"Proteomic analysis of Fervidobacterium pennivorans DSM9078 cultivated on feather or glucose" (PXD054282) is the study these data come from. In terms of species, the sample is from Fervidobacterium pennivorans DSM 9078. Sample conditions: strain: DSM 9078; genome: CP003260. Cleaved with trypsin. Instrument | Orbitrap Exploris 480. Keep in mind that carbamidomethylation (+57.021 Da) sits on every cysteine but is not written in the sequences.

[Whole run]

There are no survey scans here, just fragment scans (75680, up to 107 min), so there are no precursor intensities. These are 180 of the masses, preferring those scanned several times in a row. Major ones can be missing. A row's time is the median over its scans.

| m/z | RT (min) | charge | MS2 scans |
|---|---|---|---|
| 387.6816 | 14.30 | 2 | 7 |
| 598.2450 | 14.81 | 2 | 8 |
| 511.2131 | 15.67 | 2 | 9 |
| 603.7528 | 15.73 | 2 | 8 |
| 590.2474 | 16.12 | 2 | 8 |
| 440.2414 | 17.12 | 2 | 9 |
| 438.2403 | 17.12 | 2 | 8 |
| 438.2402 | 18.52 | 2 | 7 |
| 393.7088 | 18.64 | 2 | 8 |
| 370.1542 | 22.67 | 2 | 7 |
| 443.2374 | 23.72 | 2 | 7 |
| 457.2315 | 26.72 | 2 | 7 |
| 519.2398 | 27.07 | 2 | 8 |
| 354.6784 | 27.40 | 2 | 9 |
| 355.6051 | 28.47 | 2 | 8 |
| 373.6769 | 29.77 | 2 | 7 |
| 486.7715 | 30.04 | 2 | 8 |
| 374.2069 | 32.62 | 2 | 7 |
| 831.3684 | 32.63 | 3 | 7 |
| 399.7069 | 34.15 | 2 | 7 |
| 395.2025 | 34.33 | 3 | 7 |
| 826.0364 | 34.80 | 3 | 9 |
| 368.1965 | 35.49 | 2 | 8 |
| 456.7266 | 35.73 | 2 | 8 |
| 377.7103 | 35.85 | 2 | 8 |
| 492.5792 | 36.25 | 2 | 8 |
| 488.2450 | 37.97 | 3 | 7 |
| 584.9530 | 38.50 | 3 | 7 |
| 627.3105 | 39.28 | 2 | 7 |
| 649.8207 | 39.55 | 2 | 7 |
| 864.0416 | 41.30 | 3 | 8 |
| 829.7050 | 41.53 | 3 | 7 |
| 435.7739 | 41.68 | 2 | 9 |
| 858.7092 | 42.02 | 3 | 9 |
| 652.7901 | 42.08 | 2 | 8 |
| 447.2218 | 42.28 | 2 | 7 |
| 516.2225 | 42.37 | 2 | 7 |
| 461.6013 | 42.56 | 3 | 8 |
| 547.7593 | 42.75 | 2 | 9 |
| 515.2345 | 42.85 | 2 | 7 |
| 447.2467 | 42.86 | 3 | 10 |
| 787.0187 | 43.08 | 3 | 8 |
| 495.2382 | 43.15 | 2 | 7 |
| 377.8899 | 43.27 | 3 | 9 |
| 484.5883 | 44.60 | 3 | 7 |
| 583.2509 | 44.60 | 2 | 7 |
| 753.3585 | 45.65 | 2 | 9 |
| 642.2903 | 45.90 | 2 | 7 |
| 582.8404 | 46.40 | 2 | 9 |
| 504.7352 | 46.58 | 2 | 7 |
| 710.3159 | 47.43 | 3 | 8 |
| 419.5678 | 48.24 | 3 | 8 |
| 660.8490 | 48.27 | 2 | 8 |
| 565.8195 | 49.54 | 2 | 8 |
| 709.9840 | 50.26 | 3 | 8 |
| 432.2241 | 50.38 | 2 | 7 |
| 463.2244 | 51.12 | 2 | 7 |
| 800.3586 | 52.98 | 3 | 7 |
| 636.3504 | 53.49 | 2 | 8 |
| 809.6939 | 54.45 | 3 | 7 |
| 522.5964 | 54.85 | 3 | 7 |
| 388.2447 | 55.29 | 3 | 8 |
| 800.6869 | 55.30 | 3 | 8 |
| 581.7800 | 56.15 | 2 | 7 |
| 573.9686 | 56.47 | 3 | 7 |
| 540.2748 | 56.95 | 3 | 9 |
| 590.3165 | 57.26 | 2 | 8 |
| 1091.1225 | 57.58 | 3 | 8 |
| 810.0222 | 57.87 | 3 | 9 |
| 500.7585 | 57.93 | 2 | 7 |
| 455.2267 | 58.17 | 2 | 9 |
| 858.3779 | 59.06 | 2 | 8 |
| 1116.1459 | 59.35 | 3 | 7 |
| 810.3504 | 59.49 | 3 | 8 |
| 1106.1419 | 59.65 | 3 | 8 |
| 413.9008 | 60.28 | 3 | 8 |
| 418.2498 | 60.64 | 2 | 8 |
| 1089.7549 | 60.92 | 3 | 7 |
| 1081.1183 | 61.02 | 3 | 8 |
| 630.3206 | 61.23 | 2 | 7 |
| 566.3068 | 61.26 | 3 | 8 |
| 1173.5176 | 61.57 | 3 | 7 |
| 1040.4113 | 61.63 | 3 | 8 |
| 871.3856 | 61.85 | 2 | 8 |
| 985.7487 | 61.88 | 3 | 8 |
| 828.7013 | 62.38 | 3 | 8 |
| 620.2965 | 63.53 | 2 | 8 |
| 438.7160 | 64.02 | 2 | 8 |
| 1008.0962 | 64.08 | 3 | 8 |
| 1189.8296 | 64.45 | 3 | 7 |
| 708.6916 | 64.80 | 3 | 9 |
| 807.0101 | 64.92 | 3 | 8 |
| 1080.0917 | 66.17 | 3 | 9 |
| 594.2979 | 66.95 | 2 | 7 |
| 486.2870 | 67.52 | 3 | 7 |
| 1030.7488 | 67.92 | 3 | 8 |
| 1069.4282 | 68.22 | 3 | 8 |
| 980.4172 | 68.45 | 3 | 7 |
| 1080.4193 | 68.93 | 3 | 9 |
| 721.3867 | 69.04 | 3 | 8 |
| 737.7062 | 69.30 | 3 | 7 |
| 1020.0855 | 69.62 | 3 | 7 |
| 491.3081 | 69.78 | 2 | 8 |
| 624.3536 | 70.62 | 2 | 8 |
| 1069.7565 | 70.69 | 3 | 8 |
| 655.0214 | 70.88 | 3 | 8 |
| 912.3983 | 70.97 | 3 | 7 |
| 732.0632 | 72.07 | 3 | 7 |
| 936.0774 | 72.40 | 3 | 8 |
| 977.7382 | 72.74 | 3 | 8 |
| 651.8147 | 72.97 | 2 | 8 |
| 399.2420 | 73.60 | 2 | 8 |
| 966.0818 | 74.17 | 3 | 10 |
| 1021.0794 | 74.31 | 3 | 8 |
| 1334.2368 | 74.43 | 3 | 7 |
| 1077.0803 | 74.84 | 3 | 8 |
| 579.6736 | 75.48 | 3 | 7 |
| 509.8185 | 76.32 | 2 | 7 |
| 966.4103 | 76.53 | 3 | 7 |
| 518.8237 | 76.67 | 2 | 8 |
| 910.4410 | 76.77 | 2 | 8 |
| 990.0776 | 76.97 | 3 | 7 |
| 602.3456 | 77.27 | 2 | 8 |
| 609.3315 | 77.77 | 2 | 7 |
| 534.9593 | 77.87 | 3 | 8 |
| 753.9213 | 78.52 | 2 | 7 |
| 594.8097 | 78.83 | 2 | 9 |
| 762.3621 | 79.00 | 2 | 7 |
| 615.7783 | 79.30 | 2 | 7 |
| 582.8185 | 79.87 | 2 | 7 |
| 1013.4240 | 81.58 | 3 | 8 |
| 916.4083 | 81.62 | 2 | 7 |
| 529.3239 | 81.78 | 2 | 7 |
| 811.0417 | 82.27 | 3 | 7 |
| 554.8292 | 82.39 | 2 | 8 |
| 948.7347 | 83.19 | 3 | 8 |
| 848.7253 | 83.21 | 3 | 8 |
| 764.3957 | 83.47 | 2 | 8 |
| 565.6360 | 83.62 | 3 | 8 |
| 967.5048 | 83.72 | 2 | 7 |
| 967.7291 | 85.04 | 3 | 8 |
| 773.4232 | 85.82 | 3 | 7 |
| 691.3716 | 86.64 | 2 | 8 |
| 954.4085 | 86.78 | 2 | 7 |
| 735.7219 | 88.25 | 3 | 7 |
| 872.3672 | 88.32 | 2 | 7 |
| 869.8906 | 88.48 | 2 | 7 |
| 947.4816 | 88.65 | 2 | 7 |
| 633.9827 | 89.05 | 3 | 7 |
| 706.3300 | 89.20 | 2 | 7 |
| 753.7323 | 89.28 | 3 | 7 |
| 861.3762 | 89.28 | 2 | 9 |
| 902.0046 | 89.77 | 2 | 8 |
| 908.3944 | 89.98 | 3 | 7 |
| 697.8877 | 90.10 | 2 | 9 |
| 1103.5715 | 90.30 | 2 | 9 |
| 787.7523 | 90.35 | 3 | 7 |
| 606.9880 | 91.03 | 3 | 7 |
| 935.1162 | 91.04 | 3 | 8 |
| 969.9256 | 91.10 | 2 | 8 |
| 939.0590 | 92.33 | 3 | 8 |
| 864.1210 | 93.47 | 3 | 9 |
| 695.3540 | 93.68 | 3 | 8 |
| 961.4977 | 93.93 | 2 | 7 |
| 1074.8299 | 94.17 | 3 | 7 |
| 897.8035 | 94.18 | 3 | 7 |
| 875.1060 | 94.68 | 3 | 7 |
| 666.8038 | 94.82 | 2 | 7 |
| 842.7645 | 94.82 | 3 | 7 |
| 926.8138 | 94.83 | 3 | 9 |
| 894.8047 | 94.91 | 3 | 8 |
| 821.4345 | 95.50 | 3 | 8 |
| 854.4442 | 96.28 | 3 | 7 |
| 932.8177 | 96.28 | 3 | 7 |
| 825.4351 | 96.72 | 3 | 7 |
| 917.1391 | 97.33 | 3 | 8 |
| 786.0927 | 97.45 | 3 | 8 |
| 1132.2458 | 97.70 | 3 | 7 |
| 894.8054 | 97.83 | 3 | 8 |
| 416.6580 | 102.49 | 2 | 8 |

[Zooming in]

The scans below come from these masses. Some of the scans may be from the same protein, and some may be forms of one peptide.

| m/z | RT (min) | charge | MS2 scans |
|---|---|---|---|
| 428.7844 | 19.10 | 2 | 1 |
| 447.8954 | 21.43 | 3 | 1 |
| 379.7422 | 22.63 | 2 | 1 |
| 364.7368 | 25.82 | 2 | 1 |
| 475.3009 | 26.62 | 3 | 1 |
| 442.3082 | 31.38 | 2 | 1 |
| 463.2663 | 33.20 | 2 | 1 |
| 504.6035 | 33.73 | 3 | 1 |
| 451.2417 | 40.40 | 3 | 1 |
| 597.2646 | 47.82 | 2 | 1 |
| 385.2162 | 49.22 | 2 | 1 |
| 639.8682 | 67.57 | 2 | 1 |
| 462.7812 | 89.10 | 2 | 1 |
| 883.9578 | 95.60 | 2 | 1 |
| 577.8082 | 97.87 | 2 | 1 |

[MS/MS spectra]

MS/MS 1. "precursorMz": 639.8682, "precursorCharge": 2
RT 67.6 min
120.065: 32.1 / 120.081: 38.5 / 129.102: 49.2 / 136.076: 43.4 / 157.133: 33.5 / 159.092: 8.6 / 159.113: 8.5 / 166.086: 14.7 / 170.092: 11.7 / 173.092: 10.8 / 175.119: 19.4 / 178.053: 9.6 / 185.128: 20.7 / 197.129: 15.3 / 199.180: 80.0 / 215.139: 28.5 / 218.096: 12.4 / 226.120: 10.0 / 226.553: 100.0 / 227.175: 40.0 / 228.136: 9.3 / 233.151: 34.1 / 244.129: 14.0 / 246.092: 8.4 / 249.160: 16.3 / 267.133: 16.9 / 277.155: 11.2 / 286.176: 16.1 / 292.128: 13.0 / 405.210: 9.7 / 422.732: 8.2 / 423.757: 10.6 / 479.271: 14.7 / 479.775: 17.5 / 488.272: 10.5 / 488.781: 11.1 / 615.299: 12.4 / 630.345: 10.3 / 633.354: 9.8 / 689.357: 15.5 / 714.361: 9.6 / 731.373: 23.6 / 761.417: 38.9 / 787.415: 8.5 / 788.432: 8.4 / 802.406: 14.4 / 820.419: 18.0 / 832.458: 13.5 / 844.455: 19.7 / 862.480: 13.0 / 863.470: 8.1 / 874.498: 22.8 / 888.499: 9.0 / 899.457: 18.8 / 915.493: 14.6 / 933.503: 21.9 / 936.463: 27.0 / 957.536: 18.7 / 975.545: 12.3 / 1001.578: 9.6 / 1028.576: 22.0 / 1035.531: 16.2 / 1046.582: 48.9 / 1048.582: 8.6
Call: ILDKYQLTAIT (99%)
Protein: Uncharacterized protein involved in exopolysaccharide biosynthesis (Ferpe_0101, H9U9S0)
Fragment ions: {"120.065": "y1", "136.076": "Imm-Y", "199.180": "a2", "215.139": "y2-H2O", "227.175": "b2", "233.151": "y2", "286.176": "y3-H2O", "405.210": "internal YQL", "479.271": "b8-H2O 2+", "479.775": "b8-H2O 2+ M+1", "488.272": "b8 2+", "633.354": "b5", "761.417": "b6", "874.498": "b7", "957.536": "b8-H2O", "975.545": "b8", "1028.576": "b9-H2O", "1035.531": "y9-NH3", "1046.582": "b9"}

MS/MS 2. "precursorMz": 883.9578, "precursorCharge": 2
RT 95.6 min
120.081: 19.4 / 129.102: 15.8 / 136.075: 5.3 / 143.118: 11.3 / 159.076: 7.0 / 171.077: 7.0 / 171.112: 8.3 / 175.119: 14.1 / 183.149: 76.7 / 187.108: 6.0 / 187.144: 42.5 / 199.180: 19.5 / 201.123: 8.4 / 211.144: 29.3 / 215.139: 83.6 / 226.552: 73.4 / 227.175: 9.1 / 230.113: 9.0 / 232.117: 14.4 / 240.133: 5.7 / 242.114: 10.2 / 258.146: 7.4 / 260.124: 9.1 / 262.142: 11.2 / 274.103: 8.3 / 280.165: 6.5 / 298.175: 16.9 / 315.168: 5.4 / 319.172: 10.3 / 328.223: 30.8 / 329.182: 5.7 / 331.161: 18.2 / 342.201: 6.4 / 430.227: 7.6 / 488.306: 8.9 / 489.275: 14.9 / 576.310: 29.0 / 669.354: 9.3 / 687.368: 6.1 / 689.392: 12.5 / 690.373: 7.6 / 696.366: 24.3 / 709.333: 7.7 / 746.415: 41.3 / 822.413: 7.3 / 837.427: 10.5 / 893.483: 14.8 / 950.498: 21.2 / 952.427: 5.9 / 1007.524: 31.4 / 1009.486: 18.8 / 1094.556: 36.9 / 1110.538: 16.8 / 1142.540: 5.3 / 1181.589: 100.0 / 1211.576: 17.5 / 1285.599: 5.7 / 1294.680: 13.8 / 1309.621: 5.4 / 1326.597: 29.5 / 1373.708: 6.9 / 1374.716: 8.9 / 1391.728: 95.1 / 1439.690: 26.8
Call: TLIIDTTGDFSDLIDK (99%)
Protein: Uncharacterized protein involved in exopolysaccharide biosynthesis (Ferpe_0101, H9U9S0)
Fragment ions: {"120.081": "Imm-F", "129.102": "y1-H2O", "187.144": "a2", "215.139": "b2", "242.114": "internal TTG-H2O", "260.124": "internal TTG", "262.142": "y2", "274.103": "internal TGD", "328.223": "b3", "342.201": "internal IID", "488.306": "y4", "690.373": "y6", "837.427": "y7", "1009.486": "y9", "1110.538": "y10", "1211.576": "y11", "1326.597": "y12", "1439.690": "y13"}

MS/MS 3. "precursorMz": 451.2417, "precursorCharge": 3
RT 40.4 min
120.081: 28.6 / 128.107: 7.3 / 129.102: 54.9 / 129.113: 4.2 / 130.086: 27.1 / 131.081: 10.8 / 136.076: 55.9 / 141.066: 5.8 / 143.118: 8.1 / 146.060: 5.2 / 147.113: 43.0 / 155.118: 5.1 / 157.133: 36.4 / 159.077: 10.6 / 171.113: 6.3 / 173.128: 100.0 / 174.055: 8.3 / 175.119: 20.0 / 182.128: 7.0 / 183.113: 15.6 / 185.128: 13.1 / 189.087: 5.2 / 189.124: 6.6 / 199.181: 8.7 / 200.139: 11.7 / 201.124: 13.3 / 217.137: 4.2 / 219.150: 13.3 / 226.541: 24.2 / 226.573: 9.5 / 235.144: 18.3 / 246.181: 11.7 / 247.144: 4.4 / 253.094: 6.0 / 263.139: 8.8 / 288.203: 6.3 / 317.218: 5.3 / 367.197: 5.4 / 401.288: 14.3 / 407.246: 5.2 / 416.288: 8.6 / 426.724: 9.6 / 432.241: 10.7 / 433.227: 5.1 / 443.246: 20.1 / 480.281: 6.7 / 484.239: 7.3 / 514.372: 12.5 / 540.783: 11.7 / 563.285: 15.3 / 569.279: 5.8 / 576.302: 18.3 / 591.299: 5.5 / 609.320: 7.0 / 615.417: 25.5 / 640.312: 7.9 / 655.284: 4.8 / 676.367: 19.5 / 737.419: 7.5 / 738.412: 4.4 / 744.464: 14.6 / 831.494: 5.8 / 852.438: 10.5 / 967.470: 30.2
Call: TVALDDKELGYK (99%)
Protein: Uncharacterized protein involved in exopolysaccharide biosynthesis (Ferpe_0101, H9U9S0)
Fragment ions: {"129.102": "y1-H2O", "130.086": "y1-NH3", "136.076": "Imm-Y", "147.113": "y1", "173.128": "a2", "183.113": "b2-H2O", "201.124": "b2", "367.197": "y3", "426.724": "y7 2+", "480.281": "y4", "484.239": "y8 2+", "540.783": "y9 2+", "576.302": "y10 2+", "609.320": "y5", "737.419": "y6", "852.438": "y7", "967.470": "y8"}

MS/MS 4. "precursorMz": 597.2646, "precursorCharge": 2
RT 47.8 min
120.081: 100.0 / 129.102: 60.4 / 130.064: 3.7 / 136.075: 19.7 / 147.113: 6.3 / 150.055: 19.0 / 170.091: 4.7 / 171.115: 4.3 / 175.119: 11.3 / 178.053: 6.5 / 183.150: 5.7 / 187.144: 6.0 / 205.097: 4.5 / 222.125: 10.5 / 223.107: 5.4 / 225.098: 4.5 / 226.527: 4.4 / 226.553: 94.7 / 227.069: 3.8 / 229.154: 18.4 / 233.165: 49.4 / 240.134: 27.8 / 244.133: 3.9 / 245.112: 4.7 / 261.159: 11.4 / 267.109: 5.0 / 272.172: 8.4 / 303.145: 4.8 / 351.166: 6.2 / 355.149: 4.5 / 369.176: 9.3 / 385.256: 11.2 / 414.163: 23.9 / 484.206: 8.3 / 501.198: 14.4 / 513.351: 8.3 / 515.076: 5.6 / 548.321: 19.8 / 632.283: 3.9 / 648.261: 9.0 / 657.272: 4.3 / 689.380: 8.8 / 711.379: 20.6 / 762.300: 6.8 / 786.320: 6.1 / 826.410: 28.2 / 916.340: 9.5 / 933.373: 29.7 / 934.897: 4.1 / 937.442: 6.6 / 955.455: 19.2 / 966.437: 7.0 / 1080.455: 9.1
Call: LFGNNFSHEE (99%)
Protein: Uncharacterized protein involved in exopolysaccharide biosynthesis (Ferpe_0101, H9U9S0)
Fragment ions: {"120.081": "Imm-F", "233.165": "a2", "261.159": "b2", "414.163": "y3", "501.198": "y4", "648.261": "y5", "762.300": "y6", "916.340": "y8-NH3", "933.373": "y8", "1080.455": "y9"}

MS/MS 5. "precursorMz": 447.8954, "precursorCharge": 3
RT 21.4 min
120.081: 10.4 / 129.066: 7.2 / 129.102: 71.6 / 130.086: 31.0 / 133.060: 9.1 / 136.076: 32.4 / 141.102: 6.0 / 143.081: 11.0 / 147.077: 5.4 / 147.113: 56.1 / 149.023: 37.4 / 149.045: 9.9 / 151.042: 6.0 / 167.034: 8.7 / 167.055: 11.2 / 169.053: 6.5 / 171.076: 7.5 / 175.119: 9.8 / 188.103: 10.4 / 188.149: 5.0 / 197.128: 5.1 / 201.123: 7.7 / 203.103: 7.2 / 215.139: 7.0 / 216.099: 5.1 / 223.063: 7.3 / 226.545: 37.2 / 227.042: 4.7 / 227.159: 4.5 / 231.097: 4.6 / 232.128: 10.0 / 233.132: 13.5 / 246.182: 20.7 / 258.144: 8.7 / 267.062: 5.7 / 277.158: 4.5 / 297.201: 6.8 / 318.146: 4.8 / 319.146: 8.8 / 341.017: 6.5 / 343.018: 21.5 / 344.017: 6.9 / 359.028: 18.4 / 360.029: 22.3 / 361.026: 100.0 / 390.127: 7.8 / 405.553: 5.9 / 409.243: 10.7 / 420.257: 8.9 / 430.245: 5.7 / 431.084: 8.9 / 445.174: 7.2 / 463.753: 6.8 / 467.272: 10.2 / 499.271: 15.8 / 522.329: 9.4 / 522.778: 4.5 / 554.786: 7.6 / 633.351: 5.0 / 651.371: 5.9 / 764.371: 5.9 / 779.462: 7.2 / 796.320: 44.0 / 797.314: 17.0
Call: NTEAM(+15.99)KELYVK (99%)
Protein: Uncharacterized protein involved in exopolysaccharide biosynthesis (Ferpe_0101, H9U9S0)
Fragment ions: {"129.102": "y1-H2O", "130.086": "y1-NH3", "136.076": "Imm-Y", "147.113": "y1", "188.103": "a2", "216.099": "b2", "246.182": "y2", "409.243": "y3", "463.753": "y7 2+", "467.272": "y8-CH4SO 2+", "499.271": "y8 2+", "522.329": "y4", "554.786": "y9-H2O 2+", "633.351": "y5-H2O", "651.371": "y5", "779.462": "y6"}

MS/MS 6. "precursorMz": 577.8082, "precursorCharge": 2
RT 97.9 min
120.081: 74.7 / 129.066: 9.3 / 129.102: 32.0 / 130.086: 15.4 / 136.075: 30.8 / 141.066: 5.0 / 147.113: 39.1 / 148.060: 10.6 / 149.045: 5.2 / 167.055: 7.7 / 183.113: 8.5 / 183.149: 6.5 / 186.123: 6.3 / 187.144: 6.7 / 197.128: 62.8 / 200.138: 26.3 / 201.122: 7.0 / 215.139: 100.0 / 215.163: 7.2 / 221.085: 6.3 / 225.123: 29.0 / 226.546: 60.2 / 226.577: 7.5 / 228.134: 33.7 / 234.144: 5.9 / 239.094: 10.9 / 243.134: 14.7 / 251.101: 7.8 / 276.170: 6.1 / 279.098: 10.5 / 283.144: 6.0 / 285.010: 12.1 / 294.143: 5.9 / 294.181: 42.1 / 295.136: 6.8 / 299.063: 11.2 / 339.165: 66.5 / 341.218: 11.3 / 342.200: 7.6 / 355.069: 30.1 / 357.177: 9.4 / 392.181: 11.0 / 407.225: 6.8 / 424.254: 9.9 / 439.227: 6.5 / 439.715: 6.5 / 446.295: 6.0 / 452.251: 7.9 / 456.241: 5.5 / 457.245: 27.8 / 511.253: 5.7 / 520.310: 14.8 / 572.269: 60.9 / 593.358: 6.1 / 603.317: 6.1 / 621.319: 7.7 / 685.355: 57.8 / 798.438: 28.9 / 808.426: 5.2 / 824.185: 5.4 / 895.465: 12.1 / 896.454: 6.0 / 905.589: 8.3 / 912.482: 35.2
Call: ELNLLDYFK (99%)
Protein: Uncharacterized protein involved in exopolysaccharide biosynthesis (Ferpe_0101, H9U9S0)
Fragment ions: {"120.081": "Imm-F", "129.102": "y1-H2O", "130.086": "y1-NH3", "136.075": "Imm-Y", "147.113": "y1", "200.138": "internal LN-CO", "215.139": "a2", "225.123": "b2-H2O", "228.134": "internal LN", "243.134": "b2", "251.101": "internal DY-CO", "276.170": "y2-H2O", "279.098": "internal DY", "294.181": "y2", "339.165": "b3-H2O", "341.218": "internal LNL", "342.200": "internal LLD", "357.177": "b3", "392.181": "internal LDY", "452.251": "b4-H2O", "457.245": "y3", "572.269": "y4", "685.355": "y5", "798.438": "y6", "912.482": "y7"}

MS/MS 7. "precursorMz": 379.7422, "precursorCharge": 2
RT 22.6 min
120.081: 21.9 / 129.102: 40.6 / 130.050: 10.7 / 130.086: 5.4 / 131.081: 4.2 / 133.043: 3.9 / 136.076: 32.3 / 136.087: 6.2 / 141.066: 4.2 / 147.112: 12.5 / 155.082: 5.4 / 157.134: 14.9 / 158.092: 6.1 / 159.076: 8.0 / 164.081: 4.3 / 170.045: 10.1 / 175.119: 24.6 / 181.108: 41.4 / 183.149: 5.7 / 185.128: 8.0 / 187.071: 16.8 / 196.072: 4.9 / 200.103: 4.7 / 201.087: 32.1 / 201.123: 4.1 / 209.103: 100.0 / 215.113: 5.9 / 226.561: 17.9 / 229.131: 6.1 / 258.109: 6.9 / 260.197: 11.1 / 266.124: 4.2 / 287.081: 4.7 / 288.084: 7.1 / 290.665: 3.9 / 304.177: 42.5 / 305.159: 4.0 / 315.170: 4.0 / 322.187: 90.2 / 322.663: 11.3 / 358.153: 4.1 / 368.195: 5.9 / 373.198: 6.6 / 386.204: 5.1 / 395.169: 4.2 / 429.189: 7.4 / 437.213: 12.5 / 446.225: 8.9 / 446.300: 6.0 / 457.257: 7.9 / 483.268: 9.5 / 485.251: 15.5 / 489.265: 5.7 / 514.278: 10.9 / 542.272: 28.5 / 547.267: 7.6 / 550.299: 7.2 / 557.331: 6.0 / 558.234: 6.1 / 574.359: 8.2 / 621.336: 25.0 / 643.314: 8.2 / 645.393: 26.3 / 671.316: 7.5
Call: IAQSVIK (90%)
Protein: Uncharacterized protein involved in exopolysaccharide biosynthesis (Ferpe_0101, H9U9S0)
Fragment ions: {"129.102": "y1-H2O", "130.086": "y1-NH3", "147.112": "y1", "157.134": "a2", "185.128": "b2", "260.197": "y2", "446.300": "y4", "557.331": "y5-NH3", "574.359": "y5", "645.393": "y6"}

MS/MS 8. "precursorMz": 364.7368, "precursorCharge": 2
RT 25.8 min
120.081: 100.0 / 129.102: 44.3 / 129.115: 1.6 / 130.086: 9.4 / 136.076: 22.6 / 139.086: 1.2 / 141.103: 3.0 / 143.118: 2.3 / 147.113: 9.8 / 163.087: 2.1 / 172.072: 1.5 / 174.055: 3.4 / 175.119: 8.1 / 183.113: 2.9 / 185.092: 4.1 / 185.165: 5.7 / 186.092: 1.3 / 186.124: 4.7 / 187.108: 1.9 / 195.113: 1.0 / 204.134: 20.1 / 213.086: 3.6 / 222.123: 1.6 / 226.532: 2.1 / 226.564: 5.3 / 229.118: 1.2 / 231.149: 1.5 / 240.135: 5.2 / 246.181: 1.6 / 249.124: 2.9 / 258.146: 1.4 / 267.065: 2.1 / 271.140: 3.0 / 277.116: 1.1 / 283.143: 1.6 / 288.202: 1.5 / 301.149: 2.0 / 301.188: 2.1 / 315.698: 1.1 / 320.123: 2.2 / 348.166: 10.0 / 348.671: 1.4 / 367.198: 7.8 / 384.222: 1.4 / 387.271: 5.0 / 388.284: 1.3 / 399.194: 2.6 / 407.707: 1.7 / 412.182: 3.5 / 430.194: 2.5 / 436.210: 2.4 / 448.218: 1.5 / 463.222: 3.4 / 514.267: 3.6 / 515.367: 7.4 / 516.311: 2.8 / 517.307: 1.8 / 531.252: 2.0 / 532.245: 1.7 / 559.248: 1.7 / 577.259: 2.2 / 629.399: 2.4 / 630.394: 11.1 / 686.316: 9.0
Call: VLGNVVK (75%)
Protein: Uncharacterized protein involved in exopolysaccharide biosynthesis (Ferpe_0101, H9U9S0), if the peptide is right
Fragment ions: {"129.102": "y1-H2O", "130.086": "y1-NH3", "147.113": "y1", "185.165": "a2", "246.181": "y2", "367.198": "b4-NH3", "384.222": "b4", "516.311": "y5", "629.399": "y6"}

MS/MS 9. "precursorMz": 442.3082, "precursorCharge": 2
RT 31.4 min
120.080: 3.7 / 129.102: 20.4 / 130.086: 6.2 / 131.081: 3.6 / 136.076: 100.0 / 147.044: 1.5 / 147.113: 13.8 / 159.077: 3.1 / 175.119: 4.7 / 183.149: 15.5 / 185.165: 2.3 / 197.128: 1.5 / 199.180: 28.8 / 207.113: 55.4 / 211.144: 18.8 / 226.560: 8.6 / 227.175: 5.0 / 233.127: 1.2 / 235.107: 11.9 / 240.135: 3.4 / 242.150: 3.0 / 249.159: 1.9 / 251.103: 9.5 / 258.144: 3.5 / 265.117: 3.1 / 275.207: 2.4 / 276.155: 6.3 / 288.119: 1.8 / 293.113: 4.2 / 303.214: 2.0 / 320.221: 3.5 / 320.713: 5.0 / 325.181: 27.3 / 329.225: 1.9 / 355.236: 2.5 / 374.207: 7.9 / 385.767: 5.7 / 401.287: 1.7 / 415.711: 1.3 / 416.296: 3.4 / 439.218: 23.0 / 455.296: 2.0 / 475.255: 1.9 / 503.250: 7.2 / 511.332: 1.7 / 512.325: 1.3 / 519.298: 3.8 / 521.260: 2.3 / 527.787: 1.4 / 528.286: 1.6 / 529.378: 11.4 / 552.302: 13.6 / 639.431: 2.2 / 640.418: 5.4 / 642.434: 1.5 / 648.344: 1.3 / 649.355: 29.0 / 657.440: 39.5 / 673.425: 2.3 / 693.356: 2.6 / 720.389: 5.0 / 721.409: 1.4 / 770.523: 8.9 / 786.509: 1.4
Call: IIQLIRK (90%)
Fragment ions: {"129.102": "y1-H2O", "130.086": "y1-NH3", "147.113": "y1", "199.180": "a2", "227.175": "b2", "303.214": "y2", "320.713": "y5-NH3 2+", "329.225": "y5 2+", "355.236": "b3", "385.767": "y6 2+", "416.296": "y3", "511.332": "internal QLIR", "529.378": "y4", "640.418": "y5-NH3", "657.440": "y5", "770.523": "y6"}

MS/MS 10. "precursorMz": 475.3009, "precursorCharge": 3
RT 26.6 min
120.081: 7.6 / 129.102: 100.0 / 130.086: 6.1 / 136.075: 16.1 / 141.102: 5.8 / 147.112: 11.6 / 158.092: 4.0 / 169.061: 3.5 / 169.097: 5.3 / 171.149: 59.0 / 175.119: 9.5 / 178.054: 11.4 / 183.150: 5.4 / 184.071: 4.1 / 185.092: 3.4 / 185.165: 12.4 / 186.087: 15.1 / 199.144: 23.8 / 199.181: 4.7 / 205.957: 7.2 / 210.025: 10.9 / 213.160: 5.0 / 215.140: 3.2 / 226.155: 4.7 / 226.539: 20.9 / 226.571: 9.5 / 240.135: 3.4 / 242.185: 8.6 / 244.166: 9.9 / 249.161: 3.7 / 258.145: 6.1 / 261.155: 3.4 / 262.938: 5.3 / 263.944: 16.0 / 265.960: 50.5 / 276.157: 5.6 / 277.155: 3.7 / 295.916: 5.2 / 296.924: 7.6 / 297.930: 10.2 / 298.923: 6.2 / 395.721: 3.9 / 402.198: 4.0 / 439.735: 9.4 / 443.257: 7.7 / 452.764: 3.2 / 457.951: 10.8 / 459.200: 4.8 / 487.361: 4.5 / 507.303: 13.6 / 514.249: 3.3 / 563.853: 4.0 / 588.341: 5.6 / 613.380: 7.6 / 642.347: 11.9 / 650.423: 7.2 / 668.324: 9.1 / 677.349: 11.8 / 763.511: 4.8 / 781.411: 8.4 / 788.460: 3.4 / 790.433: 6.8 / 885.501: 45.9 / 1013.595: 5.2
Call: VVVIKPSISEKPK (99%)
Protein: Uncharacterized protein involved in exopolysaccharide biosynthesis (Ferpe_0101, H9U9S0)
Fragment ions: {"129.102": "y1-H2O", "130.086": "y1-NH3", "147.112": "y1", "171.149": "a2", "199.144": "b2", "226.155": "y2-H2O", "244.166": "y2", "443.257": "y8 2+", "507.303": "y9 2+", "514.249": "internal PSISE", "563.853": "y10 2+", "588.341": "y5", "613.380": "y11 2+", "642.347": "internal PSISEK", "788.460": "y7", "885.501": "y8", "1013.595": "y9"}

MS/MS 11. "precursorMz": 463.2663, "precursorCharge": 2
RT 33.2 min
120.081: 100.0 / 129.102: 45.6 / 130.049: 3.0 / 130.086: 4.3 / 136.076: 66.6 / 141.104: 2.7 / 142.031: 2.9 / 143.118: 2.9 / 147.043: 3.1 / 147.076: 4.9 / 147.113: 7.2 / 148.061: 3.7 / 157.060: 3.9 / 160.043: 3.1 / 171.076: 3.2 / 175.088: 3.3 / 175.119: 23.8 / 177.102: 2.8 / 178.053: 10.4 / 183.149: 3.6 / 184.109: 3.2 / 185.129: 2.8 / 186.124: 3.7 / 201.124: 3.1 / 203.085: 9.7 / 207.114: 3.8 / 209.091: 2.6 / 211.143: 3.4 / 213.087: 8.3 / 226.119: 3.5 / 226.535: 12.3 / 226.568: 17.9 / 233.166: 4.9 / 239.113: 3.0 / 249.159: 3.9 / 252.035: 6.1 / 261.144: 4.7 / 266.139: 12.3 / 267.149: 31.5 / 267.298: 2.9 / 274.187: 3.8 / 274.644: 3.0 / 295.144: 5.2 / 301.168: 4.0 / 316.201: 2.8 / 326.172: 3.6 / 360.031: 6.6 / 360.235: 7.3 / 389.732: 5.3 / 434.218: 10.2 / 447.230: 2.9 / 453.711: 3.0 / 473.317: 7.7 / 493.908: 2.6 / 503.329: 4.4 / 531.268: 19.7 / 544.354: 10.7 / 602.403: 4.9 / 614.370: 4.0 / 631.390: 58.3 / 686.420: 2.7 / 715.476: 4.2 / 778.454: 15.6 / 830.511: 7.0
Call: FFSALGKR (99%)
Protein: Uncharacterized protein involved in exopolysaccharide biosynthesis (Ferpe_0101, H9U9S0)
Fragment ions: {"120.081": "Imm-F", "175.119": "y1", "185.129": "internal AL", "186.124": "internal GK", "267.149": "a2", "295.144": "b2", "316.201": "y6 2+", "360.235": "y3", "389.732": "y7 2+", "473.317": "y4", "544.354": "y5", "614.370": "y6-NH3", "631.390": "y6", "778.454": "y7"}

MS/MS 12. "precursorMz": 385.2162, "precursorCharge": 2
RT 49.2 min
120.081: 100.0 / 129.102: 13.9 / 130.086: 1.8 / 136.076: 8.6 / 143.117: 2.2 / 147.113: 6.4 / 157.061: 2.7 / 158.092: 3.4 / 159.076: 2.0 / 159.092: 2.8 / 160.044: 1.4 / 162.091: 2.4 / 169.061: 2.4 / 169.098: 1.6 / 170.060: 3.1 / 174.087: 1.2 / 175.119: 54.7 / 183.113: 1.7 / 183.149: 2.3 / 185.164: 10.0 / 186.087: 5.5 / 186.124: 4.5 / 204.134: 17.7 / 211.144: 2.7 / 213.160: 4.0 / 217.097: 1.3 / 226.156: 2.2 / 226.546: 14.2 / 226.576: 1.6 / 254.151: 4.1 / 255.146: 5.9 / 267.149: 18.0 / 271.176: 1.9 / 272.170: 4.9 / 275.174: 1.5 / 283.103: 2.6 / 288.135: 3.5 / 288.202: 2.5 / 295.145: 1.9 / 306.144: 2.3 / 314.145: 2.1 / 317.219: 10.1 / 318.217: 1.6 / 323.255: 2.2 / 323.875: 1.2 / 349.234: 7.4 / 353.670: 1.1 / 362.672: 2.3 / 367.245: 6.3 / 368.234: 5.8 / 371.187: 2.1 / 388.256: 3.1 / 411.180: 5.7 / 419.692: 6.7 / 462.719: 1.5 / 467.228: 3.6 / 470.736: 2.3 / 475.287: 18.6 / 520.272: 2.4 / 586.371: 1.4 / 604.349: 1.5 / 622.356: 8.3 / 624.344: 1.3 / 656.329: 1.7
Relative to scan 11, this peptide measures about 156.10 Da lighter. Shared peaks include that scan's b2. Moved by the same mass: that scan's y3 to 204.134 (y2 here), y4 to 317.219 (y3 here), y5 to 388.256 (y4 here), y6 to 475.287 (y5 here), y7 to 622.356 (y6 here).
Call: FFSALGK (99%)
Protein: Uncharacterized protein involved in exopolysaccharide biosynthesis (Ferpe_0101, H9U9S0)
Fragment ions: {"120.081": "Imm-F", "129.102": "y1-H2O", "130.086": "y1-NH3", "147.113": "y1", "159.076": "internal SA", "186.124": "y2-H2O", "204.134": "y2", "267.149": "a2", "288.135": "internal FSA-H2O", "295.145": "b2", "306.144": "internal FSA", "317.219": "y3", "388.256": "y4", "475.287": "y5", "604.349": "y6-H2O", "622.356": "y6"}

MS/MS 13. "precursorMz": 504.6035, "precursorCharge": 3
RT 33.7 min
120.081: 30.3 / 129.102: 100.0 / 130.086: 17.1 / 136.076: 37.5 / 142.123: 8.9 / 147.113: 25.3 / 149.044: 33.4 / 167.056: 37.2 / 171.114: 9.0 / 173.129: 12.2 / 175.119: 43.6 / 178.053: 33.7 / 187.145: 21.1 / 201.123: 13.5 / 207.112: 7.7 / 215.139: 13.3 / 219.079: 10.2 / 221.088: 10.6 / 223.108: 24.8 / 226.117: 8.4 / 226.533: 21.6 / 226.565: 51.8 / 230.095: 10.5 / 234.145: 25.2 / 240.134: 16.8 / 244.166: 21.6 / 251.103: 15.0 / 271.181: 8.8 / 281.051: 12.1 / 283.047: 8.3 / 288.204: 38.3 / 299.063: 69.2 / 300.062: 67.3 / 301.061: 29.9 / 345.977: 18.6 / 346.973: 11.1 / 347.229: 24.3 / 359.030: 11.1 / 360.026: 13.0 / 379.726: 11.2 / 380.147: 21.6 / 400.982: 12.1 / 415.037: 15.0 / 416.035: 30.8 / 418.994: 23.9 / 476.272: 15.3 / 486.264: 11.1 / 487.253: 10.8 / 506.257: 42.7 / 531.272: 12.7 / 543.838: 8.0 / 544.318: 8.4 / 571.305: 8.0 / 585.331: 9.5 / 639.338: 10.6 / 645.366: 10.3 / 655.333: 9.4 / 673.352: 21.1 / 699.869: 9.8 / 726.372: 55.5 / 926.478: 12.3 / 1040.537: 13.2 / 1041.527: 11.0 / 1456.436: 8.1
Call: ITEKNSISYELSK (99%)
Protein: Uncharacterized protein involved in exopolysaccharide biosynthesis (Ferpe_0101, H9U9S0)
Fragment ions: {"129.102": "y1-H2O", "130.086": "y1-NH3", "136.076": "Imm-Y", "147.113": "y1", "187.145": "a2", "215.139": "b2", "234.145": "y2", "347.229": "y3", "380.147": "internal SYE", "476.272": "y4", "639.338": "y5", "655.333": "b6-H2O", "673.352": "b6", "699.869": "y12 2+", "726.372": "y6", "926.478": "y8", "1040.537": "y9"}

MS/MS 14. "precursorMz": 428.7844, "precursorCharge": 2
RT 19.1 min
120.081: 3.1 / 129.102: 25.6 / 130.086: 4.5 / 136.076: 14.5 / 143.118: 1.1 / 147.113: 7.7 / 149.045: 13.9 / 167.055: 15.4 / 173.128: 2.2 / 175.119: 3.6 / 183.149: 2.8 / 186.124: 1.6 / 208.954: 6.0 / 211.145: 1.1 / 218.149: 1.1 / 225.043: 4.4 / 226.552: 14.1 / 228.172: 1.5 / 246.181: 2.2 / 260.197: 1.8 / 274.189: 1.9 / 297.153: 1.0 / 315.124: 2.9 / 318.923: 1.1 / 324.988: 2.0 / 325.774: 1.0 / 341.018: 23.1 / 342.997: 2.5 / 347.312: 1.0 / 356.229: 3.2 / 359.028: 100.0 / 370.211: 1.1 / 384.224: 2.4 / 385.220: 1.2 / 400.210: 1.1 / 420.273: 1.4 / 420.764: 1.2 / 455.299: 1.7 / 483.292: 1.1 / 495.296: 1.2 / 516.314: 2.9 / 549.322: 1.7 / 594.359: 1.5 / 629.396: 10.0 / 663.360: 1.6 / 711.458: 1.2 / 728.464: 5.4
Call: KVLGNVVK (90%)
Protein: Uncharacterized protein involved in exopolysaccharide biosynthesis (Ferpe_0101, H9U9S0)
Fragment ions: {"129.102": "y1-H2O", "130.086": "y1-NH3", "147.113": "y1", "211.145": "b2-NH3", "228.172": "b2", "246.181": "y2", "420.273": "parent-NH3 2+", "495.296": "b5-NH3", "516.314": "y5", "594.359": "b6-NH3", "629.396": "y6", "728.464": "y7"}

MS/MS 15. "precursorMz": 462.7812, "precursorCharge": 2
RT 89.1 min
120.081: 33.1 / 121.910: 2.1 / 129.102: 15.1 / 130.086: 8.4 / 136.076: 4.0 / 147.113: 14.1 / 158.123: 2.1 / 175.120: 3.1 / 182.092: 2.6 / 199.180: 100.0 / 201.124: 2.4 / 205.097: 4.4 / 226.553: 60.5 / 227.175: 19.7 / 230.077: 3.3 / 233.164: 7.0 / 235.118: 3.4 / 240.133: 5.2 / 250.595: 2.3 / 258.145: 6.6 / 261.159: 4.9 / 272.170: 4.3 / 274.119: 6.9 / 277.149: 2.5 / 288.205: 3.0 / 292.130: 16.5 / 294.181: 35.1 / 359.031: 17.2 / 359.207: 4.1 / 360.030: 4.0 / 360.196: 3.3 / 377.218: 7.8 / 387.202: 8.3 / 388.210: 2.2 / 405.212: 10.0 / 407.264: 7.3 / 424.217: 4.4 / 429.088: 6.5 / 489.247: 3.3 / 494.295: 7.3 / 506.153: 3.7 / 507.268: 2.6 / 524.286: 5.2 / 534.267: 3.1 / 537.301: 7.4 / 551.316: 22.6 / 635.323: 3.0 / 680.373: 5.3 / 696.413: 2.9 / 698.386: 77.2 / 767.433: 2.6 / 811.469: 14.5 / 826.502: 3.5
Call: LLFGSLFK (99%)
Protein: Uncharacterized protein involved in exopolysaccharide biosynthesis (Ferpe_0101, H9U9S0)
Fragment ions: {"120.081": "Imm-F", "129.102": "y1-H2O", "130.086": "y1-NH3", "147.113": "y1", "199.180": "a2", "201.124": "internal SL", "205.097": "internal FG", "227.175": "b2", "233.164": "internal LF-CO", "240.133": "internal GSL-H2O", "258.145": "internal GSL", "261.159": "internal LF", "274.119": "internal FGS-H2O", "292.130": "internal FGS", "294.181": "y2", "405.212": "internal LFGS", "407.264": "y3", "494.295": "y4", "551.316": "y5", "680.373": "y6-H2O", "698.386": "y6", "811.469": "y7"}

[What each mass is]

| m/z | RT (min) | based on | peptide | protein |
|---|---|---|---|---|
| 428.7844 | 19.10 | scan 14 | KVLGNVVK | Uncharacterized protein involved in exopolysaccharide biosynthesis (H9U9S0) |
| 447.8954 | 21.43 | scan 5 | NTEAM(+15.99)KELYVK | Uncharacterized protein involved in exopolysaccharide biosynthesis (H9U9S0) |
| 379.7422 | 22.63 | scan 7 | IAQSVIK | Uncharacterized protein involved in exopolysaccharide biosynthesis (H9U9S0) |
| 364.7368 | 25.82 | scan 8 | VLGNVVK (uncertain) | Uncharacterized protein involved in exopolysaccharide biosynthesis (H9U9S0), if the peptide is right |
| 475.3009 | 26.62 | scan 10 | VVVIKPSISEKPK | Uncharacterized protein involved in exopolysaccharide biosynthesis (H9U9S0) |
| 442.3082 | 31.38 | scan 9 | IIQLIRK | - |
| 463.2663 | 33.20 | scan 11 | FFSALGKR | Uncharacterized protein involved in exopolysaccharide biosynthesis (H9U9S0) |
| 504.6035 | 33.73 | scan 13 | ITEKNSISYELSK | Uncharacterized protein involved in exopolysaccharide biosynthesis (H9U9S0) |
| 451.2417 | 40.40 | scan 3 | TVALDDKELGYK | Uncharacterized protein involved in exopolysaccharide biosynthesis (H9U9S0) |
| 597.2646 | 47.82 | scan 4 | LFGNNFSHEE | Uncharacterized protein involved in exopolysaccharide biosynthesis (H9U9S0) |
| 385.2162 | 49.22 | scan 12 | FFSALGK | Uncharacterized protein involved in exopolysaccharide biosynthesis (H9U9S0) |
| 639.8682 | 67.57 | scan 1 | ILDKYQLTAIT | Uncharacterized protein involved in exopolysaccharide biosynthesis (H9U9S0) |
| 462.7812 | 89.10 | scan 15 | LLFGSLFK | Uncharacterized protein involved in exopolysaccharide biosynthesis (H9U9S0) |
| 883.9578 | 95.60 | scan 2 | TLIIDTTGDFSDLIDK | Uncharacterized protein involved in exopolysaccharide biosynthesis (H9U9S0) |
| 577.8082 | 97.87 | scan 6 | ELNLLDYFK | Uncharacterized protein involved in exopolysaccharide biosynthesis (H9U9S0) |

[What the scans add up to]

- Scans 1, 2, 3, 4, 5, 6, 7, 10, 11, 12, 13, 14 and 15: 13 peptides of Uncharacterized protein involved in exopolysaccharide biosynthesis (Ferpe_0101, H9U9S0). These scans cover residues 98-114, 153-171, 467-477, 493-513, 529-565 and 643-663 of its 673 residues. Scan 8 may belong here too.